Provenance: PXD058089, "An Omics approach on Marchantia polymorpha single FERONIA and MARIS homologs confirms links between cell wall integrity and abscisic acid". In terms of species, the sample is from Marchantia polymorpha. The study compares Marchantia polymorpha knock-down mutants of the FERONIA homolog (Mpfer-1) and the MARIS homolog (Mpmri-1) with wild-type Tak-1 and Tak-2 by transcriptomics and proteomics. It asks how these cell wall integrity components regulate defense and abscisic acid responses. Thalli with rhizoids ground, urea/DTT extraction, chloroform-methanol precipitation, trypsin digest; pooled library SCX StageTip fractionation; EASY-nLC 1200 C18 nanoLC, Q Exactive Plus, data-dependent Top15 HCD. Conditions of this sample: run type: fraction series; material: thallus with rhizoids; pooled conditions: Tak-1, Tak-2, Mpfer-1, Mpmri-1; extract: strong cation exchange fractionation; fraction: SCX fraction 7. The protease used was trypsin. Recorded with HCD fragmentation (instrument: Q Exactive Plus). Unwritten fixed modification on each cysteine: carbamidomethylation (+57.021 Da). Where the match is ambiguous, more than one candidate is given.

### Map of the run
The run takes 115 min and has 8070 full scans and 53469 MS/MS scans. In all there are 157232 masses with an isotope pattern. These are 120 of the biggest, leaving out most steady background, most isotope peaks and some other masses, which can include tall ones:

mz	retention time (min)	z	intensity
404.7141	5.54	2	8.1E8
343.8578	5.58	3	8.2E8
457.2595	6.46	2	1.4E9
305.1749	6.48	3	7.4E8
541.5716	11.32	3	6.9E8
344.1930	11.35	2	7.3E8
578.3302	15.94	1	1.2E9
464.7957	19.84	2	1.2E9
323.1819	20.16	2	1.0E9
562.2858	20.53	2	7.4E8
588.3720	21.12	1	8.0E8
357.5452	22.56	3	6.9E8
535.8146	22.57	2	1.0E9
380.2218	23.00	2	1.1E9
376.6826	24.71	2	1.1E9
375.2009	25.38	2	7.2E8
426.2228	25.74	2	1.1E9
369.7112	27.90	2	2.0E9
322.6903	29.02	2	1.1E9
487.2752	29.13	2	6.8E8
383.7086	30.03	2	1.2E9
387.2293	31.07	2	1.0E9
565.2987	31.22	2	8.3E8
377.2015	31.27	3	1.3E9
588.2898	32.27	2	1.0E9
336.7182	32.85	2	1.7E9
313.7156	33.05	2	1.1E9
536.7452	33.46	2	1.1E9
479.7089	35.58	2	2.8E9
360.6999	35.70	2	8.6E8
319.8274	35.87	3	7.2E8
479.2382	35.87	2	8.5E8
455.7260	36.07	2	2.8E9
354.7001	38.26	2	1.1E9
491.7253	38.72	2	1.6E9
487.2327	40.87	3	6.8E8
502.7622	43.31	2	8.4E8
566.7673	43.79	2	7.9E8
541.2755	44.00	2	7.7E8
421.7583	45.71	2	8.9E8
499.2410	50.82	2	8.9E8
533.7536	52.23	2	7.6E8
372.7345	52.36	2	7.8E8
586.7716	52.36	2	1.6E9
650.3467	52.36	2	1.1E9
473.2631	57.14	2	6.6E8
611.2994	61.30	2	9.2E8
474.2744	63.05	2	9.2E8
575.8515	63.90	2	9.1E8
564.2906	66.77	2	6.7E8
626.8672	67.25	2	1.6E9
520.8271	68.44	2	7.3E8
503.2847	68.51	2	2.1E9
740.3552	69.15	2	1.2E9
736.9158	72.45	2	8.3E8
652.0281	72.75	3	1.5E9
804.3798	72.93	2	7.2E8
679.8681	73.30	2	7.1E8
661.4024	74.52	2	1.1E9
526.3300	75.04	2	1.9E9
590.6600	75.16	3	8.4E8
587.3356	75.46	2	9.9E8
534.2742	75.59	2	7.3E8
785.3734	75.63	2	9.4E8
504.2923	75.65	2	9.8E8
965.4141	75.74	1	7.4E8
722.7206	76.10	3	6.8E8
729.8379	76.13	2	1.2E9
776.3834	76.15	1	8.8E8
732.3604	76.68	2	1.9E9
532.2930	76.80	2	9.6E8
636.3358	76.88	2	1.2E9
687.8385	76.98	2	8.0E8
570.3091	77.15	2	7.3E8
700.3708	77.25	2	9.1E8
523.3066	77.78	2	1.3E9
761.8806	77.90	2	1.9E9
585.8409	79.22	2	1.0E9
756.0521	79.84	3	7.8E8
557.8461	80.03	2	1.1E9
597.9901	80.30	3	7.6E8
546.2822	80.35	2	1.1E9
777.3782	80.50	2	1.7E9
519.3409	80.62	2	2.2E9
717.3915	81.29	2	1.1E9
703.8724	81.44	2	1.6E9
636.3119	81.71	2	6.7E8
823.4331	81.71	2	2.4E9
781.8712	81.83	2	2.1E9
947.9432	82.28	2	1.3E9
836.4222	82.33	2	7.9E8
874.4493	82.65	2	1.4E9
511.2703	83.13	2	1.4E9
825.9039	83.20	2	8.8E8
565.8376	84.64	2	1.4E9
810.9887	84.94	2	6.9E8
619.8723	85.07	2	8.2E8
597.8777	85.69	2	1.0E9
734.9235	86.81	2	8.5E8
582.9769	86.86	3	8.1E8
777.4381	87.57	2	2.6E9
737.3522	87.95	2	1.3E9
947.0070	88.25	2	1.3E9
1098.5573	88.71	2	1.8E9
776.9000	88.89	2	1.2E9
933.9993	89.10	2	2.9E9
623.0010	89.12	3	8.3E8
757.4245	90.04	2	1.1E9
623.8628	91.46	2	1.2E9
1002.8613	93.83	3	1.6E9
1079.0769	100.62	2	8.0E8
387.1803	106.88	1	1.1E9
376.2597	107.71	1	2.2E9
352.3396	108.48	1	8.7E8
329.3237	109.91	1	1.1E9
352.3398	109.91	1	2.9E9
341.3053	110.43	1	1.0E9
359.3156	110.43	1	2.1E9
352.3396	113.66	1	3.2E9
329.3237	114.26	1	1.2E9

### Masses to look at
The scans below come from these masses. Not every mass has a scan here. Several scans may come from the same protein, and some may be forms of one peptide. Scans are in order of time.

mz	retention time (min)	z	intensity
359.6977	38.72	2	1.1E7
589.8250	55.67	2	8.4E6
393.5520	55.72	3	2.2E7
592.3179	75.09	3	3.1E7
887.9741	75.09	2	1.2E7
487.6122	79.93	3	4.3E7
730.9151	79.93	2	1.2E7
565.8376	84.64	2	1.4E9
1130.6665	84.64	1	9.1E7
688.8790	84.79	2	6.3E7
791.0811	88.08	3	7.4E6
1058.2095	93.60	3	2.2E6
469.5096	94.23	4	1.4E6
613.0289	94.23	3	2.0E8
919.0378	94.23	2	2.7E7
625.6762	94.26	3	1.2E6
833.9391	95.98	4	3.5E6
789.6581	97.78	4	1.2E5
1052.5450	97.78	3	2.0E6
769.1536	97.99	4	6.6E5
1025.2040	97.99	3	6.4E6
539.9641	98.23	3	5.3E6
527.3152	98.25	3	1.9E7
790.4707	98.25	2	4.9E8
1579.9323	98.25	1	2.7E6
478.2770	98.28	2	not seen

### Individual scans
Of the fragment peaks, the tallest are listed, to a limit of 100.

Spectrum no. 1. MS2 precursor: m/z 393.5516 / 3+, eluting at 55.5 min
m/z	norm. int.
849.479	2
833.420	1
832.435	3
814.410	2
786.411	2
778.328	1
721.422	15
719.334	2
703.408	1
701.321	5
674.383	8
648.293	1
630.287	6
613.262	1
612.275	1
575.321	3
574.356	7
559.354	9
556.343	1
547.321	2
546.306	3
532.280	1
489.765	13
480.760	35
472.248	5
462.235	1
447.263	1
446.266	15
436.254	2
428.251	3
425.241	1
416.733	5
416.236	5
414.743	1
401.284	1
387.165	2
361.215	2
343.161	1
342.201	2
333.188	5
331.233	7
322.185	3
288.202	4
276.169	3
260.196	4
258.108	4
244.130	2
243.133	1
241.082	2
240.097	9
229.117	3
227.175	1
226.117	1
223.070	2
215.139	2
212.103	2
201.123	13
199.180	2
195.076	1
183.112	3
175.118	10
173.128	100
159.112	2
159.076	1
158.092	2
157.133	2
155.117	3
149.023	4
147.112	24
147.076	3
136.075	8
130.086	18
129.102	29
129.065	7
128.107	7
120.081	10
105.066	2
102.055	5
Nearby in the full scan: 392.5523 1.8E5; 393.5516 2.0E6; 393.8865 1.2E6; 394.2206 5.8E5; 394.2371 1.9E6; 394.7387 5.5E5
Labelled peaks: Imm-E (102.055), Imm-F (120.081), y1-H2O (129.102), y1-NH3 (130.086), y1 (147.112), a2 (173.128), b2-H2O (183.112), b2 (201.123), IE-CO internal (215.139), EQ-H2O internal (240.097), IE internal (243.133), KD internal (244.130), EQ internal (258.108), y2 (260.196), FK internal (276.169), y3 (331.233), y6++ (361.215), y7-H2O++ (416.236), y7-NH3++ (416.733), y7++ (425.241), y4-H2O (428.251), FKDA internal (462.235), y8-H2O++ (480.760), y8++ (489.765), y9++ (546.306), y5-H2O (556.343), y5 (574.356), y6-H2O (703.408), y6 (721.422), y7 (849.479)
Peptide candidates:
- SIEQFKDALK 0.99

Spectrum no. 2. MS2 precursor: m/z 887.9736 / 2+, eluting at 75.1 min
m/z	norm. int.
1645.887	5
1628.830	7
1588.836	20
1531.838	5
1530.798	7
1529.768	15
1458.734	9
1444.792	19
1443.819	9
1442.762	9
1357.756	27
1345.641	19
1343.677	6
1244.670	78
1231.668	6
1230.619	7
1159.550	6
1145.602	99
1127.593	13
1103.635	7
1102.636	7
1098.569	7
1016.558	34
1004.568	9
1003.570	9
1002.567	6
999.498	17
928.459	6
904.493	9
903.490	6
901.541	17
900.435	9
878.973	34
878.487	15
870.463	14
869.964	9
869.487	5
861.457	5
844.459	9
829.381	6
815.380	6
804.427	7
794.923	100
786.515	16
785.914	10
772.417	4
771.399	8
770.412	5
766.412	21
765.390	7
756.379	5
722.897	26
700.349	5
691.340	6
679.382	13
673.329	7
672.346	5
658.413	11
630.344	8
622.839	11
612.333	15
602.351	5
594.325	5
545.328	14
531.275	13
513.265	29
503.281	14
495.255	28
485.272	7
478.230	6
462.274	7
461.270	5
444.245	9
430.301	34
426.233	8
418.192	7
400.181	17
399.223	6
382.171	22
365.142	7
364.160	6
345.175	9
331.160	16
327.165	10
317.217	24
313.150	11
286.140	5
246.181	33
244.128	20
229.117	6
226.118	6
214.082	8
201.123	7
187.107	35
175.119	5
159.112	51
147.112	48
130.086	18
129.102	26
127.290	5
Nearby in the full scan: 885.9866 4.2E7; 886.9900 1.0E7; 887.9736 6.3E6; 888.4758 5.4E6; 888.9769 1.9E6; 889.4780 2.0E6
Labelled peaks: y1-H2O (129.102), y1-NH3 (130.086), y1 (147.112), a2 (159.112), b2 (187.107), SL internal (201.123), b3-H2O (226.118), VE internal (229.117), b3 (244.128), y2 (246.181), b4-H2O (313.150), y3 (317.217), b4 (331.160), GSSL internal (345.175), DLAV internal (399.223), b5-H2O (400.181), b5 (418.192), y4 (430.301), a6 (503.281), b6-H2O (513.265), b6 (531.275), y5 (545.328), a7 (602.351), b7-H2O (612.333), y11++ (622.839), b7 (630.344), y6 (658.413), b13++ (673.329), y12++ (679.382), y13++ (722.897), b15-H2O++ (756.379), b15++ (765.390), y14++ (766.412), y15-H2O++ (785.914), y15++ (794.923), y16++ (844.459), prec-H2O++ (878.973), y8 (901.541), y9 (1016.558), y10-H2O (1127.593), y10 (1145.602), b12 (1230.619), y11 (1244.670), b13 (1345.641), y12 (1357.756), y13 (1444.792), b14 (1458.734), b15 (1529.768), y15 (1588.836), b16 (1628.830)
Peptide candidates:
- SVGSSLVEDDKLDLAVK 0.99

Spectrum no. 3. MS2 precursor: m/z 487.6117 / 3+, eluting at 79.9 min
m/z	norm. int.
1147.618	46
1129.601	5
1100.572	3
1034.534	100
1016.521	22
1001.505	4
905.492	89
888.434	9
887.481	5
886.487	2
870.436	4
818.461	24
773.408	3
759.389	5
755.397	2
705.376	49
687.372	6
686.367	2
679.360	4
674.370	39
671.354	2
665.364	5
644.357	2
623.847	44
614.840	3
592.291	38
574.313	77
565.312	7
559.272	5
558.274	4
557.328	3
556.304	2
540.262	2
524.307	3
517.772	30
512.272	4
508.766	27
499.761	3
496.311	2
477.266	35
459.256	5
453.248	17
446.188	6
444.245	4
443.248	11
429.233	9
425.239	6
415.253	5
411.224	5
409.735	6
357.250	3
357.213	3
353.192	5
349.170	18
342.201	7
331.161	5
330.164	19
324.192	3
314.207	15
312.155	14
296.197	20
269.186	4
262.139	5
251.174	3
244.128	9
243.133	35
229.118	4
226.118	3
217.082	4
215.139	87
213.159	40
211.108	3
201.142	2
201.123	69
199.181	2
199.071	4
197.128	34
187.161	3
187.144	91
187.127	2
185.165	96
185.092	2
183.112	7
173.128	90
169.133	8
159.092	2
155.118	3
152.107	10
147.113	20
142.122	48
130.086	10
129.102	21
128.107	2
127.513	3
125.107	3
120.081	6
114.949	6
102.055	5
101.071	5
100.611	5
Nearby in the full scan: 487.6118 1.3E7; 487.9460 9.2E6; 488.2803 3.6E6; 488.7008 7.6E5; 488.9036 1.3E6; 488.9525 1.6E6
Labelled peaks: Imm-E (102.055), y1-H2O (129.102), y1-NH3 (130.086), y1 (147.113), TV-CO internal (173.128), TV-H2O internal (183.112), VI-CO internal (185.165), a2 (187.144), b2-H2O (197.128), ES-H2O internal (199.071), TV internal (201.123), VI internal (213.159), b2 (215.139), ES internal (217.082), LD internal (229.118), IE internal (243.133), y2-H2O (244.128), y2 (262.139), b3-H2O (296.197), IES-H2O internal (312.155), b3 (314.207), VIE-H2O internal (324.192), IES internal (330.164), y3-H2O (331.161), VIE internal (342.201), y3 (349.170), y6++ (353.192), LDK internal (357.213), y7++ (409.735), VIES internal (429.233), TVIE internal (443.248), y8-H2O++ (444.245), DKSD internal (446.188), y8++ (453.248), y4-H2O (459.256), y4 (477.266), y9-H2O++ (508.766), y9++ (517.772), y10-H2O++ (565.312), y10++ (574.313), y5 (592.291), y11-H2O++ (614.840), y11++ (623.847), y12-H2O++ (665.364), y12++ (674.370), y6-H2O (687.372), y6 (705.376), y7 (818.461), y8-H2O (887.481), y8 (905.492), y9-H2O (1016.521), y9 (1034.534), y10-H2O (1129.601), y10 (1147.618)
Peptide candidates:
- ITVIESLLDKSDK 0.99

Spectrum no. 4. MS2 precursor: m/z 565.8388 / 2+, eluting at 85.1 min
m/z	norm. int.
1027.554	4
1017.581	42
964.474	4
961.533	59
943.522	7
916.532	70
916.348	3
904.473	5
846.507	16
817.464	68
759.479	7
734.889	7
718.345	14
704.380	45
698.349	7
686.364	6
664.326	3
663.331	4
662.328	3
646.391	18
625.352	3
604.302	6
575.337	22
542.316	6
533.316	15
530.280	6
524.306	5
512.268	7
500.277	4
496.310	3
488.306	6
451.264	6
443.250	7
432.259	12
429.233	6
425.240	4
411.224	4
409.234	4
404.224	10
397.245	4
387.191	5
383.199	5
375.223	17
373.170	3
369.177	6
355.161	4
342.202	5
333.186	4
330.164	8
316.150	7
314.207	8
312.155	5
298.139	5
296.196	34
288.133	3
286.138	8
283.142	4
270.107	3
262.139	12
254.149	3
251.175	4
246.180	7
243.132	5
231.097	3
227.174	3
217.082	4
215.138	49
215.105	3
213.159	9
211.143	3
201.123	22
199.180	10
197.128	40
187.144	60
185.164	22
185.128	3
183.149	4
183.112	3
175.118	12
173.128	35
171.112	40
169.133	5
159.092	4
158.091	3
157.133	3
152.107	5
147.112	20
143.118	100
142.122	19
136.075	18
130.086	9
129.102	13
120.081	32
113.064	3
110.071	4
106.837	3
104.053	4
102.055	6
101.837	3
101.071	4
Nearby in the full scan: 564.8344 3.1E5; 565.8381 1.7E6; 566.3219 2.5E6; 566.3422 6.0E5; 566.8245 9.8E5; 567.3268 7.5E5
Compared with scan 3, this peptide measures about 330.15 Da lighter. Shared peaks include scan 3's b2, b3, y1 and y2. Moved by the same mass: that scan's y6 to 375.223 (y3 here), y7 to 488.306 (y4 here), y8 to 575.337 (y5 here), y9 to 704.380 (y6 here), y10 to 817.464 (y7 here).
Labelled peaks: Imm-E (102.055), y1-H2O (129.102), y1-NH3 (130.086), y1 (147.112), TV-CO internal (173.128), TV-H2O internal (183.112), VI-CO internal (185.164), a2 (187.144), b2-H2O (197.128), LL-CO internal (199.180), TV internal (201.123), VI internal (213.159), b2 (215.138), ES internal (217.082), LL internal (227.174), IE internal (243.132), y2 (262.139), b3-H2O (296.196), IES-H2O internal (312.155), b3 (314.207), IES internal (330.164), VIE internal (342.202), y3 (375.223), y7++ (409.234), VIES internal (429.233), TVIE internal (443.250), y4 (488.306), y5 (575.337), b6-H2O (625.352), y6-H2O (686.364), y6 (704.380), y7 (817.464), y8 (916.532), y9 (1017.581)
Peptide candidates:
- ITVIESLLDK 0.99
Another precursor seems to contribute: AVDSLLTWVK/2 at m/z 566.32, with b2 (171.112), y2 (246.180), b3 (286.138), b4 (373.170), y3 (432.259), y5 (646.391), y6 (759.479), y7 (846.507), y8 (961.533)

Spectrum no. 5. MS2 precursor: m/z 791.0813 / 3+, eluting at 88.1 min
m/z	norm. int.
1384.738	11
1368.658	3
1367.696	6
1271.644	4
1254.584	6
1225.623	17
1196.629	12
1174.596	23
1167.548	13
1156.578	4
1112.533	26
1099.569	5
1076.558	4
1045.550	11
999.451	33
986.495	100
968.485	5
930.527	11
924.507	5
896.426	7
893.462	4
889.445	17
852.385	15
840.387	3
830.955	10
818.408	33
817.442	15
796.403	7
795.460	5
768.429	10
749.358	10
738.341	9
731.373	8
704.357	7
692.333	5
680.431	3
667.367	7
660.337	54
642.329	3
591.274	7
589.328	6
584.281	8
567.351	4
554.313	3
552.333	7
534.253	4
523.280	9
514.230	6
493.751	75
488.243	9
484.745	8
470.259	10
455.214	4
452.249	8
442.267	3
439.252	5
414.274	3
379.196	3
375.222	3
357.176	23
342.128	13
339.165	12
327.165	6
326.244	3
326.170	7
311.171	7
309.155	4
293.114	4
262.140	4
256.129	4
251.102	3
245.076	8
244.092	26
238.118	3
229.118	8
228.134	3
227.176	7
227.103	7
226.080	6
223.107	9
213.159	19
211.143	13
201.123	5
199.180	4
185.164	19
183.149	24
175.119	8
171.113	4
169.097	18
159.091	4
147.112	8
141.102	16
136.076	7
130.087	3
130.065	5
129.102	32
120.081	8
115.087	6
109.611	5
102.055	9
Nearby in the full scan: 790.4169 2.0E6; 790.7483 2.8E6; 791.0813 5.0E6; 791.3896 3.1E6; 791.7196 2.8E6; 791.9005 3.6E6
Labelled peaks: Imm-E (102.055), y1-H2O (129.102), y1-NH3 (130.087), Imm-Y (136.076), PA-CO internal (141.102), y1 (147.112), PA internal (169.097), PL-CO internal (183.149), IL-CO internal (199.180), LD-CO internal (201.123), PL internal (211.143), a2 (223.107), EP internal (227.103), IL internal (227.176), LD internal (229.118), PAS-H2O internal (238.118), DE internal (245.076), b2 (251.102), PAS internal (256.129), y2 (262.140), PLD internal (326.170), PASA internal (327.165), DEP internal (342.128), y3 (375.222), b3 (379.196), PLDI internal (439.252), LDEP internal (455.214), y10-H2O++ (484.745), y10++ (493.751), PGMLD internal (514.230), b9++ (523.280), b5 (589.328), y6-H2O (642.329), y6 (660.337), PLDILD internal (667.367), b6 (704.357), y7 (731.373), b7 (817.442), y8 (818.408), y9 (889.445), b8 (930.527), y10-H2O (968.485), y10 (986.495), b9 (1045.550), y11 (1099.569), b10-H2O (1156.578), b10 (1174.596), y12 (1196.629), b11 (1271.644), b12-NH3 (1367.696), b12 (1384.738)
Peptide candidates:
- SYKPLDILDEPLPASAPGMLDK isolated at M+1 0.99

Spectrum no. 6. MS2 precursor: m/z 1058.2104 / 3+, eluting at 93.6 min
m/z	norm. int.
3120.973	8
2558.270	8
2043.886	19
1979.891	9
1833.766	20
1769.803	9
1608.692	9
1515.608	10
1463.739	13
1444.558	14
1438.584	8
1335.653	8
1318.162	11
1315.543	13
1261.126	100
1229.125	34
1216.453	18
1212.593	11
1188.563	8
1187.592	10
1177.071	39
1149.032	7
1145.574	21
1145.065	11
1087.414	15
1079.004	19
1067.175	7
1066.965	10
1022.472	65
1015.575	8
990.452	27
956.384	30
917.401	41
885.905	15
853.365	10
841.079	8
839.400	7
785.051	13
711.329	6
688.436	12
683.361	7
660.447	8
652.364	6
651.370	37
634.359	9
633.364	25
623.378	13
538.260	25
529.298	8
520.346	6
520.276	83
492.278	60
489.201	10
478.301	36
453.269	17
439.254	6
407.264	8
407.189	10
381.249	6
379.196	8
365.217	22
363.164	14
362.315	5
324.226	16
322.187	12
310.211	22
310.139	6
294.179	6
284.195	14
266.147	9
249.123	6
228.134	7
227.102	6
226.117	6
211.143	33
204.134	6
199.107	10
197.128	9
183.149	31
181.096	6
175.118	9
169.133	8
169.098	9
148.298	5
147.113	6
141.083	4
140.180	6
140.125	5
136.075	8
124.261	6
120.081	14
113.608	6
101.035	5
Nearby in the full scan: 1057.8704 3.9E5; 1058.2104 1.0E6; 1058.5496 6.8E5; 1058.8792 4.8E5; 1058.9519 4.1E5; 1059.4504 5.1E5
Labelled peaks: Imm-F (120.081), y1 (175.118), a2 (199.107), y3++ (226.117), b2 (227.102), PAP internal (266.147), b3-H2O (310.139), PVL internal (310.211), y2 (322.187), PLL internal (324.226), PAPV internal (365.217), APVL internal (381.249), b4-H2O (407.189), PVLP internal (407.264), PAPVL internal (478.301), b5-H2O (520.276), PVLPL internal (520.346), y4 (538.260), a6 (623.378), b6-H2O (633.364), b6 (651.370), y7 (853.365), y16++ (917.401), b10 (1015.575), y18++ (1022.472), y19++ (1079.004), y21++ (1177.071), y22++ (1212.593), y23-CH4SO++ (1229.125), y23++ (1261.126), y12 (1438.584), y14 (1608.692), y16-CH4SO (1769.803)
Peptide candidates:
- EPTPLLPAPVLPLPQGISDM[+15.9949]VHAEDSEFR isolated at M+1 0.95

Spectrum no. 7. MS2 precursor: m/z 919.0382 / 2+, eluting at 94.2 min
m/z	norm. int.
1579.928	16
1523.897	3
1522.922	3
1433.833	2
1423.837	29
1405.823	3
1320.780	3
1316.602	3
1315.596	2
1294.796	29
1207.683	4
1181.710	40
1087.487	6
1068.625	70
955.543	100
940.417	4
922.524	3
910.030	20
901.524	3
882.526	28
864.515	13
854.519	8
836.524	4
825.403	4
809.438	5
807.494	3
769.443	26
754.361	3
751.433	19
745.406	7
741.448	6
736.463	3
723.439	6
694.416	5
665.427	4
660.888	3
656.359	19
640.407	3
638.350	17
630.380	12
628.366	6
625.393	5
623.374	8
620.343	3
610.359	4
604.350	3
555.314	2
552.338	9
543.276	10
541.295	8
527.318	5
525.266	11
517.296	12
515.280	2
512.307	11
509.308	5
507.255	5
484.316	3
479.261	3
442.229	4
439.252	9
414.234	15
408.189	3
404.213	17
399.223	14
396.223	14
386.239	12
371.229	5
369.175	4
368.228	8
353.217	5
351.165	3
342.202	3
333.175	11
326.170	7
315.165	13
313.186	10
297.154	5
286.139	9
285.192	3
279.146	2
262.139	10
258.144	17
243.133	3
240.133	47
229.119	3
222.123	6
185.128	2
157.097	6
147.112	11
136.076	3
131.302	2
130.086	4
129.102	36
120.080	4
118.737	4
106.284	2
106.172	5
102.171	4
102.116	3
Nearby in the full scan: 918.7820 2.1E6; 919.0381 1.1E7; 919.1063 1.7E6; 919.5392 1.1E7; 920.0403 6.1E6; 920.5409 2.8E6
Labelled peaks: y1-H2O (129.102), y1-NH3 (130.086), y1 (147.112), GV internal (157.097), LA internal (185.128), VE internal (229.119), b2-H2O (240.133), EL internal (243.133), b2 (258.144), y2 (262.139), KGV internal (285.192), GVE internal (286.139), b3-H2O (297.154), b3 (315.165), PID internal (326.170), y3 (333.175), VEL internal (342.202), a4 (386.239), b4-H2O (396.223), GVEL internal (399.223), y4 (404.213), b4 (414.234), LPID internal (439.252), a5 (515.280), y5 (517.296), b5-H2O (525.266), b5 (543.276), PIDIL internal (552.338), b11++ (604.350), PIDILA internal (623.374), a6 (628.366), y6 (630.380), b6-H2O (638.350), b6 (656.359), b12++ (660.888), a7 (741.448), y7 (745.406), b7-H2O (751.433), b7 (769.443), y16++ (854.519), b8-H2O (864.515), b8 (882.526), prec-H2O++ (910.030), y9 (955.543), y10 (1068.625), y11 (1181.710), b11 (1207.683), y12 (1294.796), b12 (1320.780), y13-H2O (1405.823), y13 (1423.837), y15 (1579.928)
Peptide candidates:
- EKGVELILPIDILAADK 0.99

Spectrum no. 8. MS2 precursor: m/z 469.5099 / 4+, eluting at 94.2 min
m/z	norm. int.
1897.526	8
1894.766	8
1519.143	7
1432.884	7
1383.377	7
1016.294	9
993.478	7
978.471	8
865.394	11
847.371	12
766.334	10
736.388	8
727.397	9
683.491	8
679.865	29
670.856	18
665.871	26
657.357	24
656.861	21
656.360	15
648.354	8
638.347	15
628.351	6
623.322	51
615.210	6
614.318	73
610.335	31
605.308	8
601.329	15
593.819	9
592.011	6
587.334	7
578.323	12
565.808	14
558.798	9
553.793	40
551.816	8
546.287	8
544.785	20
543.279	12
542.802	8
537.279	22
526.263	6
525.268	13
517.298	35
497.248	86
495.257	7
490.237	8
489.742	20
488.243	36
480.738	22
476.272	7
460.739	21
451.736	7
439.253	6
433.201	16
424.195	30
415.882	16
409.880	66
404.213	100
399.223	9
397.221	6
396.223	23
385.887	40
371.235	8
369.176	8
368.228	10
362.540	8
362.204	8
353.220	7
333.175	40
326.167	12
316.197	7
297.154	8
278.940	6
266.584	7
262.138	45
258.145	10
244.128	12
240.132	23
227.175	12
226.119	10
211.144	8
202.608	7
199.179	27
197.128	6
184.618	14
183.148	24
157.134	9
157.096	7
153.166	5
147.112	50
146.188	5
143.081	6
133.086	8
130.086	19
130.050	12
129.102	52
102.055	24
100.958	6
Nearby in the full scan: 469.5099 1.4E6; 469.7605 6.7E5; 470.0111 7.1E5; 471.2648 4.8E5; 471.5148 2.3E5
Relative to scan 7, this peptide measures about 37.95 Da heavier. Recurring here: scan 7's b2, b5, b6, y1, y2, y3, y4 and y5. Shifted by that mass, divided by the ion's charge: scan 7's b11++ to 623.322, b12++ to 679.865, y9 to 993.478.
Labelled peaks: a1 (102.055), y1-H2O (129.102), y1-NH3 (130.086), AA internal (143.081), y1 (147.112), GV internal (157.096), LP-CO internal (183.148), LI-CO internal (199.179), y4++ (202.608), LP internal (211.144), LI internal (227.175), b2-H2O (240.132), y2-H2O (244.128), b2 (258.145), y2 (262.138), b3-H2O (297.154), y3 (333.175), b4-H2O (396.223), GVEL internal (399.223), y4 (404.213), y9-H2O++ (488.243), y9++ (497.248), y5 (517.298), b5-H2O (525.268), b5 (543.279), y10-H2O++ (544.785), y10++ (553.793), y11-H2O++ (601.329), y11++ (610.335), b11-H2O++ (614.318), b11++ (623.322), b6-H2O (638.347), b6 (656.360), b12-H2O++ (670.856), b12++ (679.865), b13-H2O++ (727.397), y7-NH3 (766.334), y9 (993.478)
Peptide candidates:
- EKGVELILPIDILAADK and a calcium ion in place of two protons (+37.947 Da), position not fixed by the fragments 0.90

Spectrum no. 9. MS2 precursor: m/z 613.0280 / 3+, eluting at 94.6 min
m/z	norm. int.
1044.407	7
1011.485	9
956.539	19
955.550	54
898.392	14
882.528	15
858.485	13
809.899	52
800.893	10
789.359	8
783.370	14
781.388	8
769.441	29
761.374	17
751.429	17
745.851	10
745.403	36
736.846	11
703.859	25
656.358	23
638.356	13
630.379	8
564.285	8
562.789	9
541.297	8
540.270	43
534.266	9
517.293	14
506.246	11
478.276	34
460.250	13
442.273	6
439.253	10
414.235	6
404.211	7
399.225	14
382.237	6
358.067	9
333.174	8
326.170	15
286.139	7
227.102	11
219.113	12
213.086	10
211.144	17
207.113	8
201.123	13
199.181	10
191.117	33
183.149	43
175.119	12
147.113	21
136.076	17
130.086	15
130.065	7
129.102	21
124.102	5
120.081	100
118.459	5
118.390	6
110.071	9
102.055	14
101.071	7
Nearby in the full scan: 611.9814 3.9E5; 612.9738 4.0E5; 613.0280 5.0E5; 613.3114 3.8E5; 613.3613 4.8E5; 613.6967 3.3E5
Same neutral mass as scan 7, in a different charge state and at about the same time. Shared peaks include scan 7's b8, y1, y3, y4, y5, y6, y7 and y9.
Labelled peaks: a1 (102.055), y1-H2O (129.102), y1-NH3 (130.086), y1 (147.113), GVE internal (286.139), PID internal (326.170), y3 (333.174), GVEL internal (399.225), y4 (404.211), b4 (414.235), LPID internal (439.253), y9++ (478.276), y5 (517.293), y6 (630.379), b6-H2O (638.356), b6 (656.358), y7 (745.403), b7-H2O (751.429), b7 (769.441), y8 (858.485), b8 (882.528), y9 (955.550)
Peptide candidates:
- EKGVELILPIDILAADK 0.99

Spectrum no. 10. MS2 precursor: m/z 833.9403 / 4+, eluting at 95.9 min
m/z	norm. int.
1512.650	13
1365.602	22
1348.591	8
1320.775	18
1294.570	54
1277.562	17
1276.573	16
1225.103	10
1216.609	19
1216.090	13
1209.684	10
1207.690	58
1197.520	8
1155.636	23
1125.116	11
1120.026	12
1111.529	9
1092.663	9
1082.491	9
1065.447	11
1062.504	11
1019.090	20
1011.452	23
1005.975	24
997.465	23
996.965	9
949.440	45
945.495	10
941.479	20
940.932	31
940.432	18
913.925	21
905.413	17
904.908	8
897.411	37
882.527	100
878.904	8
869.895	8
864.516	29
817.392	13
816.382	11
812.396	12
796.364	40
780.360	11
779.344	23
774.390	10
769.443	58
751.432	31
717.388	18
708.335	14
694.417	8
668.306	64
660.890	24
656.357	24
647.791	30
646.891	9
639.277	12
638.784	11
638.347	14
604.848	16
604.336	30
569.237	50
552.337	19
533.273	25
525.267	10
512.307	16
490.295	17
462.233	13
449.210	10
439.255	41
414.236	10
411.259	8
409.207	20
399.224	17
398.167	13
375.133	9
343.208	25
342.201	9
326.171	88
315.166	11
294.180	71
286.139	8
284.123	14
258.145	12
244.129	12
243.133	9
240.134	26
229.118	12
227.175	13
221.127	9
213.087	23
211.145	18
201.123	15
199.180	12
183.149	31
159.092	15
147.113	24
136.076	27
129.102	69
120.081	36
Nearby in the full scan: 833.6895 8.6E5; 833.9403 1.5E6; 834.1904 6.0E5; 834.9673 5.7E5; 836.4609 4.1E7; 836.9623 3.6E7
Labelled peaks: Imm-F (120.081), y1-H2O (129.102), y1 (147.113), LP-CO internal (183.149), LI-CO internal (199.180), VE-CO internal (201.123), LP internal (211.145), PD internal (213.087), LI internal (227.175), VE internal (229.118), b2-H2O (240.134), EL internal (243.133), DK internal (244.129), b2 (258.145), APD internal (284.123), GVE internal (286.139), y2 (294.180), b3 (315.166), PID internal (326.171), VEL internal (342.201), VCD internal (375.133), PDAN internal (398.167), GVEL internal (399.224), y3 (409.207), b4 (414.236), LPID internal (439.255), y7++ (449.210), ADKF internal (462.233), b9++ (490.295), b5-H2O (525.267), PIDIL internal (552.337), y4 (569.237), b6-H2O (638.347), y11-H2O++ (638.784), y11-NH3++ (639.277), y11++ (647.791), b6 (656.357), b12++ (660.890), y5 (668.306), b7-H2O (751.432), b7 (769.443), y6-NH3 (779.344), y6 (796.364), b8-H2O (864.516), y15-NH3++ (869.895), b8 (882.527), y7 (897.411), y16-H2O++ (904.908), y16-NH3++ (905.413), y16++ (913.925), y17-H2O++ (940.432), y17-NH3++ (940.932), y17++ (949.440), y18-NH3++ (997.465), y18++ (1005.975), y8 (1011.452), b19++ (1019.090), y9 (1082.491), b10 (1092.663), y20-NH3++ (1111.529), y20++ (1120.026), b21++ (1125.116), y10 (1197.520), b11 (1207.690), y22-H2O++ (1216.090), y22++ (1225.103), y11 (1294.570), b12 (1320.775), y12-NH3 (1348.591), y12 (1365.602)
Peptide candidates:
- EKGVELILPIDILAADKFAPDANTQVCDFK isolated at M+2 0.99

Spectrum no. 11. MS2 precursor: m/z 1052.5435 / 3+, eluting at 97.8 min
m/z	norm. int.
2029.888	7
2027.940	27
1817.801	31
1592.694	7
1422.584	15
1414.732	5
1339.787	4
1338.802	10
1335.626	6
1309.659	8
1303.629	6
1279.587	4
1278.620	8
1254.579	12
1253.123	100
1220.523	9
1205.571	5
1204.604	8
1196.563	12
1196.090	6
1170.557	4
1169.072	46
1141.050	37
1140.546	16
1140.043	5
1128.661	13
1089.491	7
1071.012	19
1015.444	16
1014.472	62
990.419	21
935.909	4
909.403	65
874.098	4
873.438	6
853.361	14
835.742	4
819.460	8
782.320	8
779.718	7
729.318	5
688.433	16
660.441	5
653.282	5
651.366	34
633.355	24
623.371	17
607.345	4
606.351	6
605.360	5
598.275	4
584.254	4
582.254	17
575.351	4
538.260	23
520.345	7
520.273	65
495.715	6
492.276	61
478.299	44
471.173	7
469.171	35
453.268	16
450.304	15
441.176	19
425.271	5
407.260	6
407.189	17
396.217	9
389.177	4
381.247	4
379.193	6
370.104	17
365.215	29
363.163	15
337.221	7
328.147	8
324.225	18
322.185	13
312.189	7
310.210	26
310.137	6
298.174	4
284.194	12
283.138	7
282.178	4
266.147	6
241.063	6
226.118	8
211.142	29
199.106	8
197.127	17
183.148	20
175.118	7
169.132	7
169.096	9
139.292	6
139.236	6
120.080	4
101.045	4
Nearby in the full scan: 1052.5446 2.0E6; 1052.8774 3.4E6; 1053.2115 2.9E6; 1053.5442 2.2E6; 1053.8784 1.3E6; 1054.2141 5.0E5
Labelled peaks: Imm-F (120.080), PA internal (169.096), PV-CO internal (169.132), y1 (175.118), PL-CO internal (183.148), PV internal (197.127), a2 (199.106), PL internal (211.142), y3++ (226.118), PAP internal (266.147), LPA internal (282.178), PQG internal (283.138), b3-H2O (310.137), PVL internal (310.210), TPL internal (312.189), y2 (322.185), PLL internal (324.225), b3 (328.147), PAPV internal (365.215), APVL internal (381.247), b4-H2O (407.189), PVLP internal (407.260), TPLL internal (425.271), PAPVL internal (478.299), y8++ (495.715), b5-H2O (520.273), PVLPL internal (520.345), y4 (538.260), PAPVLP internal (575.351), PQGISD internal (598.275), a6 (623.371), b6-H2O (633.355), b6 (651.366), y5 (653.282), y6 (782.320), b8 (819.460), y7 (853.361), y16++ (909.403), y8 (990.419), y18++ (1014.472), y19++ (1071.012), y9 (1089.491), b11 (1128.661), y21++ (1169.072), y22-NH3++ (1196.090), y22++ (1204.604), y10 (1220.523), y23++ (1253.123), b25++ (1309.659), b13 (1338.802), y26++ (1414.732), y12 (1422.584), y14 (1592.694), y16 (1817.801), y18 (2027.940)
Peptide candidates:
- EPTPLLPAPVLPLPQGISDMVHAEDSEFR 0.99

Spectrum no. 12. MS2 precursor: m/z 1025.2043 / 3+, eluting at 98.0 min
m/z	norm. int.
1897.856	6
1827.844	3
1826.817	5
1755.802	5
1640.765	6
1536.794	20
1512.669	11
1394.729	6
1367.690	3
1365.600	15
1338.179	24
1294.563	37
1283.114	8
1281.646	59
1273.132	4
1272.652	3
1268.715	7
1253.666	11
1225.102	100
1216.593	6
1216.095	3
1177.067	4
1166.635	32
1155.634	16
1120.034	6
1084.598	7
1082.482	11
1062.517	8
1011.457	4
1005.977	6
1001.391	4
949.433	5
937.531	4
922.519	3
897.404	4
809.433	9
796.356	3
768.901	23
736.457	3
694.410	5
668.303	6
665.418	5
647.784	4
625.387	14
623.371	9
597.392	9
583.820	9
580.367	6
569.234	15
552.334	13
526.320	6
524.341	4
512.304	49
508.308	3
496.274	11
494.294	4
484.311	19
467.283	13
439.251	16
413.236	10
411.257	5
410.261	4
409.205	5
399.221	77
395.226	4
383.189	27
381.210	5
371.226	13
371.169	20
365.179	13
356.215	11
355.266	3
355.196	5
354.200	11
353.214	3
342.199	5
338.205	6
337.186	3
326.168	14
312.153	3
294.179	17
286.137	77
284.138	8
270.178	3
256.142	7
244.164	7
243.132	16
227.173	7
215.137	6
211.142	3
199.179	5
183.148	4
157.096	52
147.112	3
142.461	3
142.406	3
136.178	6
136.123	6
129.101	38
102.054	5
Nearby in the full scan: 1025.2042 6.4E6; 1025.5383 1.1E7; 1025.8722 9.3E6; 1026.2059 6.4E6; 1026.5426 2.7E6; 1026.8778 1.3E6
Labelled peaks: Imm-E (102.054), a2 (129.101), y1 (147.112), b2 (157.096), LP-CO internal (183.148), LI-CO internal (199.179), LP internal (211.142), EL-CO internal (215.137), LI internal (227.173), EL internal (243.132), b3 (286.137), y2 (294.179), PID internal (326.168), ELI-H2O internal (338.205), VEL internal (342.199), ELI internal (356.215), a4 (371.226), b4-H2O (381.210), b4 (399.221), y3 (409.205), DILA internal (413.236), LPID internal (439.251), a5 (484.311), b5-H2O (494.294), b5 (512.304), PIDIL internal (552.334), y4 (569.234), a6 (597.392), PIDILA internal (623.371), b6 (625.387), y11++ (647.784), y5 (668.303), y6 (796.356), y7 (897.404), y17++ (949.433), y18++ (1005.977), y8 (1011.457), y19++ (1062.517), y9 (1082.482), y20++ (1120.034), y22-H2O++ (1216.095), y22-NH3++ (1216.593), y22++ (1225.102), y23-NH3++ (1273.132), y23++ (1281.646), y11 (1294.563), y24++ (1338.179), y12 (1365.600), y25++ (1394.729), y13 (1512.669), y14 (1640.765), y15 (1755.802), y16 (1826.817), y17 (1897.856)
Peptide candidates:
- GVELILPIDILAADKFAPDANTQVCDFK 0.99

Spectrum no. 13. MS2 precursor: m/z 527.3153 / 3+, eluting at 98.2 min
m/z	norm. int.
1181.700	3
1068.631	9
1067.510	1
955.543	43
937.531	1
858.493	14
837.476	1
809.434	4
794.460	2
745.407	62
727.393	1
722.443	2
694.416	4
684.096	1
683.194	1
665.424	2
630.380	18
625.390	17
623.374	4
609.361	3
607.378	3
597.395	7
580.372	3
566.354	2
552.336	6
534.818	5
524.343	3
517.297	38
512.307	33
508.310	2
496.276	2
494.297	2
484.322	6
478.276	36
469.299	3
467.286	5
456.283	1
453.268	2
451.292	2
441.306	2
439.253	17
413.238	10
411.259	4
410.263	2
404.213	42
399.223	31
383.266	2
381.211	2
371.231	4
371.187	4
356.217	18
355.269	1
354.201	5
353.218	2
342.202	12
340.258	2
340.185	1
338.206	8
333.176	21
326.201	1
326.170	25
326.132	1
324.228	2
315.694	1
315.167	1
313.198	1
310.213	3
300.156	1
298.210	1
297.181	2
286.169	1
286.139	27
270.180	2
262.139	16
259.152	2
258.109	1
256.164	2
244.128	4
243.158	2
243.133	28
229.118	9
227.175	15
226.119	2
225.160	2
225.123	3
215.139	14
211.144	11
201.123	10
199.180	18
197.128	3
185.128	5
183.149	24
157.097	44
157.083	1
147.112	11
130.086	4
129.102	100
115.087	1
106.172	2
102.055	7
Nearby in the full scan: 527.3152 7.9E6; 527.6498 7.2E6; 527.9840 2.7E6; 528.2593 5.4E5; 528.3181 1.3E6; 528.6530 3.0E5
Relative to scan 7, the neutral mass is about 257.14 Da lighter. Shared peaks include scan 7's y3, y4, y5, y6, y7, y9, y10 and y11. Moved by the same mass: that scan's b4 to 157.097 (b2 here), b5 to 286.139 (b3 here), b6 to 399.223 (b4 here), b7 to 512.307 (b5 here), b8 to 625.390 (b6 here).
Labelled peaks: Imm-E (102.055), a2 (129.102), y1-NH3 (130.086), y1 (147.112), b2 (157.097), LP-CO internal (183.149), LA internal (185.128), LI-CO internal (199.180), VE-CO internal (201.123), LP internal (211.144), EL-CO internal (215.139), EL-H2O internal (225.123), LI internal (227.175), VE internal (229.118), EL internal (243.133), y2-H2O (244.128), LAA internal (256.164), AAD internal (258.109), y5++ (259.152), y2 (262.139), b3 (286.139), ILA internal (298.210), y3-H2O (315.167), y6++ (315.694), ILP internal (324.228), PID internal (326.170), y3 (333.176), ELI-H2O internal (338.206), LIL internal (340.258), VEL internal (342.202), ELI internal (356.217), b4-H2O (381.211), b4 (399.223), y4 (404.213), DILA internal (413.238), LPID internal (439.253), ELIL internal (469.299), y9++ (478.276), b5-H2O (494.297), y14+++ (508.310), b5 (512.307), y5 (517.297), y10++ (534.818), PIDIL internal (552.336), a6 (597.395), b6-H2O (607.378), PIDILA internal (623.374), b6 (625.390), y6 (630.380), b7 (722.443), y7-H2O (727.393), y7 (745.407), y8 (858.493), y9-H2O (937.531), y9 (955.543), y10 (1068.631), y11 (1181.700)
Peptide candidates:
- GVELILPIDILAADK 0.99

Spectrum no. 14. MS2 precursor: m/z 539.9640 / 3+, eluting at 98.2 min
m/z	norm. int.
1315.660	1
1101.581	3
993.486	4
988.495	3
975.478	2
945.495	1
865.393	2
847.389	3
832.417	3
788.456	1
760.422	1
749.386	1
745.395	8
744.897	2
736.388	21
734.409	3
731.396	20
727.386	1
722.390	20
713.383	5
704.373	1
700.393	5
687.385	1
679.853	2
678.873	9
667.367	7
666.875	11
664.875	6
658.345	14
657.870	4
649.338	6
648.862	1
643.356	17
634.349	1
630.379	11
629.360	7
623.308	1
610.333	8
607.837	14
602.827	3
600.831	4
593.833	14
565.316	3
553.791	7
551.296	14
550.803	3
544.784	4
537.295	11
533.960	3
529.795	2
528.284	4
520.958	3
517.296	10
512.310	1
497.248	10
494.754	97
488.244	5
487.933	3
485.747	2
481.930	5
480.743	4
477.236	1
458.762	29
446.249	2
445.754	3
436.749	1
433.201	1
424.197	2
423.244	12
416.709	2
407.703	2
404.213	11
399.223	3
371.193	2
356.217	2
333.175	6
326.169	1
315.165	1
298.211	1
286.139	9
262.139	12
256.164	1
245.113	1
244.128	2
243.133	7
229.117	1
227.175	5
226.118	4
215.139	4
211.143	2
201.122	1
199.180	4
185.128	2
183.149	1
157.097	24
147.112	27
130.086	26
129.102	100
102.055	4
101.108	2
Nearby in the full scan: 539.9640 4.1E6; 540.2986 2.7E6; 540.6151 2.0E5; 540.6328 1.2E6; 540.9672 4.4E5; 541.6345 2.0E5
Against scan 13, this peptide measures about 37.95 Da heavier. Recurring here: scan 13's b4, b5, y1, y2, y3, y4, y5 and y6. Moved by the same mass, divided by the ion's charge: scan 13's y9 to 993.486, y9++ to 497.248, y10++ to 553.791, y14+++ to 520.958.
Labelled peaks: Imm-K (101.108), Imm-E (102.055), a2 (129.102), y1-NH3 (130.086), y1 (147.112), b2 (157.097), LP-CO internal (183.149), LA internal (185.128), LI-CO internal (199.180), VE-CO internal (201.122), LP internal (211.143), EL-CO internal (215.139), LI internal (227.175), VE internal (229.117), EL internal (243.133), y2-H2O (244.128), y2-NH3 (245.113), LAA internal (256.164), y2 (262.139), b3 (286.139), ILA internal (298.211), y3-H2O (315.165), y3 (333.175), ELI internal (356.217), LAAD internal (371.193), b4 (399.223), y4 (404.213), y13+++ (487.933), y9-H2O++ (488.244), y9++ (497.248), b5 (512.310), y5 (517.296), y14+++ (520.958), prec-H2O+++ (533.960), y10-H2O++ (544.784), y10++ (553.791), y11++ (610.333), y6 (630.379), y12-H2O++ (657.870), y12++ (666.875), y13-H2O++ (722.390), y13++ (731.396), y9-H2O (975.478), b9 (988.495), y9 (993.486), b10 (1101.581)
Peptide candidates:
- GVELILPIDILAADK + a calcium ion in place of two protons (+37.947 Da) (site open) 0.90

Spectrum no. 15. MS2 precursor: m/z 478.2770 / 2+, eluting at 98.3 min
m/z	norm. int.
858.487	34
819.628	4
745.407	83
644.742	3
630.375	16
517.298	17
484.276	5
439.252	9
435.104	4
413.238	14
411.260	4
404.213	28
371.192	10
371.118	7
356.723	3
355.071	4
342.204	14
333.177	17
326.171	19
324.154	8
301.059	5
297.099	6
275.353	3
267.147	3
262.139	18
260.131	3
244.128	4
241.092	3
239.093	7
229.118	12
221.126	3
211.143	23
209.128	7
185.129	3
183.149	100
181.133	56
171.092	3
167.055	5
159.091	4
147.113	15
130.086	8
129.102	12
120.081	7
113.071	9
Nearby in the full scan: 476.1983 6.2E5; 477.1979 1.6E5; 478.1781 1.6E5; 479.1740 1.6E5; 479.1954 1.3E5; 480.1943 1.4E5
Compared with scan 13, this peptide measures about 624.38 Da lighter. Shared peaks include scan 13's y1, y2, y3, y4, y5, y6, y7 and y8.
Labelled peaks: y1-H2O (129.102), y1-NH3 (130.086), y1 (147.113), a2 (183.149), LA internal (185.129), b2 (211.143), ID internal (229.118), y2-H2O (244.128), y2 (262.139), b3 (326.171), y3 (333.177), IDI internal (342.204), LAAD internal (371.192), y4 (404.213), a4 (411.260), DILA internal (413.238), b4 (439.252), y5 (517.298), y6 (630.375), y7 (745.407), y8 (858.487)
Peptide candidates:
- PIDILAADK 0.99

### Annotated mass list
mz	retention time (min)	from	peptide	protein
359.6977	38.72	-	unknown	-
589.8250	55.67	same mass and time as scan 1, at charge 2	SIEQFKDALK	Phosphoglycerate kinase (A0A176VXE6)
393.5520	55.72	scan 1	SIEQFKDALK	Phosphoglycerate kinase (A0A176VXE6)
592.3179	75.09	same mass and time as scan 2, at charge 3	SVGSSLVEDDKLDLAVK	Phosphoglycerate kinase (A0A176VXE6)
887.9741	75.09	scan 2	SVGSSLVEDDKLDLAVK	Phosphoglycerate kinase (A0A176VXE6)
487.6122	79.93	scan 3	ITVIESLLDKSDK	Phosphoglycerate kinase (A0A176VXE6)
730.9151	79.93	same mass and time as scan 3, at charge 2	ITVIESLLDKSDK	Phosphoglycerate kinase (A0A176VXE6)
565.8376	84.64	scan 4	ITVIESLLDK	Phosphoglycerate kinase (A0A176VXE6)
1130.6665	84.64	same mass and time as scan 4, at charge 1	ITVIESLLDK	Phosphoglycerate kinase (A0A176VXE6)
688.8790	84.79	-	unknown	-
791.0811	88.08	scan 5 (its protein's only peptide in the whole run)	SYKPLDILDEPLPASAPGMLDK isolated at M+1	SIS domain-containing protein (A0AAF6BRY2) (rests on one peptide)
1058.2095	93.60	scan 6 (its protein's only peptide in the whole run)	EPTPLLPAPVLPLPQGISDM[+15.9949]VHAEDSEFR isolated at M+1	SIS domain-containing protein (A0AAF6BRY2) (rests on one peptide)
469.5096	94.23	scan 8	EKGVELILPIDILAADK with a calcium ion in place of two protons (+37.947 Da) (unlocalised)	Phosphoglycerate kinase (A0A176VXE6)
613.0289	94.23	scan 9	EKGVELILPIDILAADK	Phosphoglycerate kinase (A0A176VXE6)
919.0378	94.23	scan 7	EKGVELILPIDILAADK	Phosphoglycerate kinase (A0A176VXE6)
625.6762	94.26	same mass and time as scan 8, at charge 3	EKGVELILPIDILAADK with a calcium ion in place of two protons (+37.947 Da) (unlocalised)	Phosphoglycerate kinase (A0A176VXE6)
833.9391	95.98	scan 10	EKGVELILPIDILAADKFAPDANTQVCDFK isolated at M+2	Phosphoglycerate kinase (A0A176VXE6)
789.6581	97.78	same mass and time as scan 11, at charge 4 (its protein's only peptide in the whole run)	EPTPLLPAPVLPLPQGISDMVHAEDSEFR	SIS domain-containing protein (A0AAF6BRY2) (rests on one peptide)
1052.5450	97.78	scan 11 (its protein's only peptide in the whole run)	EPTPLLPAPVLPLPQGISDMVHAEDSEFR	SIS domain-containing protein (A0AAF6BRY2) (rests on one peptide)
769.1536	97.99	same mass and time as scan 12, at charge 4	GVELILPIDILAADKFAPDANTQVCDFK	Phosphoglycerate kinase (A0A176VXE6)
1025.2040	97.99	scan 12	GVELILPIDILAADKFAPDANTQVCDFK	Phosphoglycerate kinase (A0A176VXE6)
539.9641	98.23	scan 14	GVELILPIDILAADK plus a calcium ion in place of two protons (+37.947 Da), site not determined	Phosphoglycerate kinase (A0A176VXE6)
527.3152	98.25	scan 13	GVELILPIDILAADK	Phosphoglycerate kinase (A0A176VXE6)
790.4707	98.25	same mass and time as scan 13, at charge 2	GVELILPIDILAADK	Phosphoglycerate kinase (A0A176VXE6)
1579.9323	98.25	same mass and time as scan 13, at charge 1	GVELILPIDILAADK	Phosphoglycerate kinase (A0A176VXE6)
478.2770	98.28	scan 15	PIDILAADK	Phosphoglycerate kinase (A0A176VXE6)

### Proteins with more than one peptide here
- Scans 1, 2, 3, 4, 7, 8, 9, 10, 12, 13, 14 and 15: 9 peptides of Phosphoglycerate kinase (AXG93_1543s1030, A0A176VXE6). These scans cover residues 304-316, 334-350, 357-386 and 401-410 of its 502 residues.
- Scans 5, 6 and 11: 2 peptides of SIS domain-containing protein (Mp_6g14330, A0AAF6BRY2). These scans cover residues 85-113 and 302-323 of its 478 residues.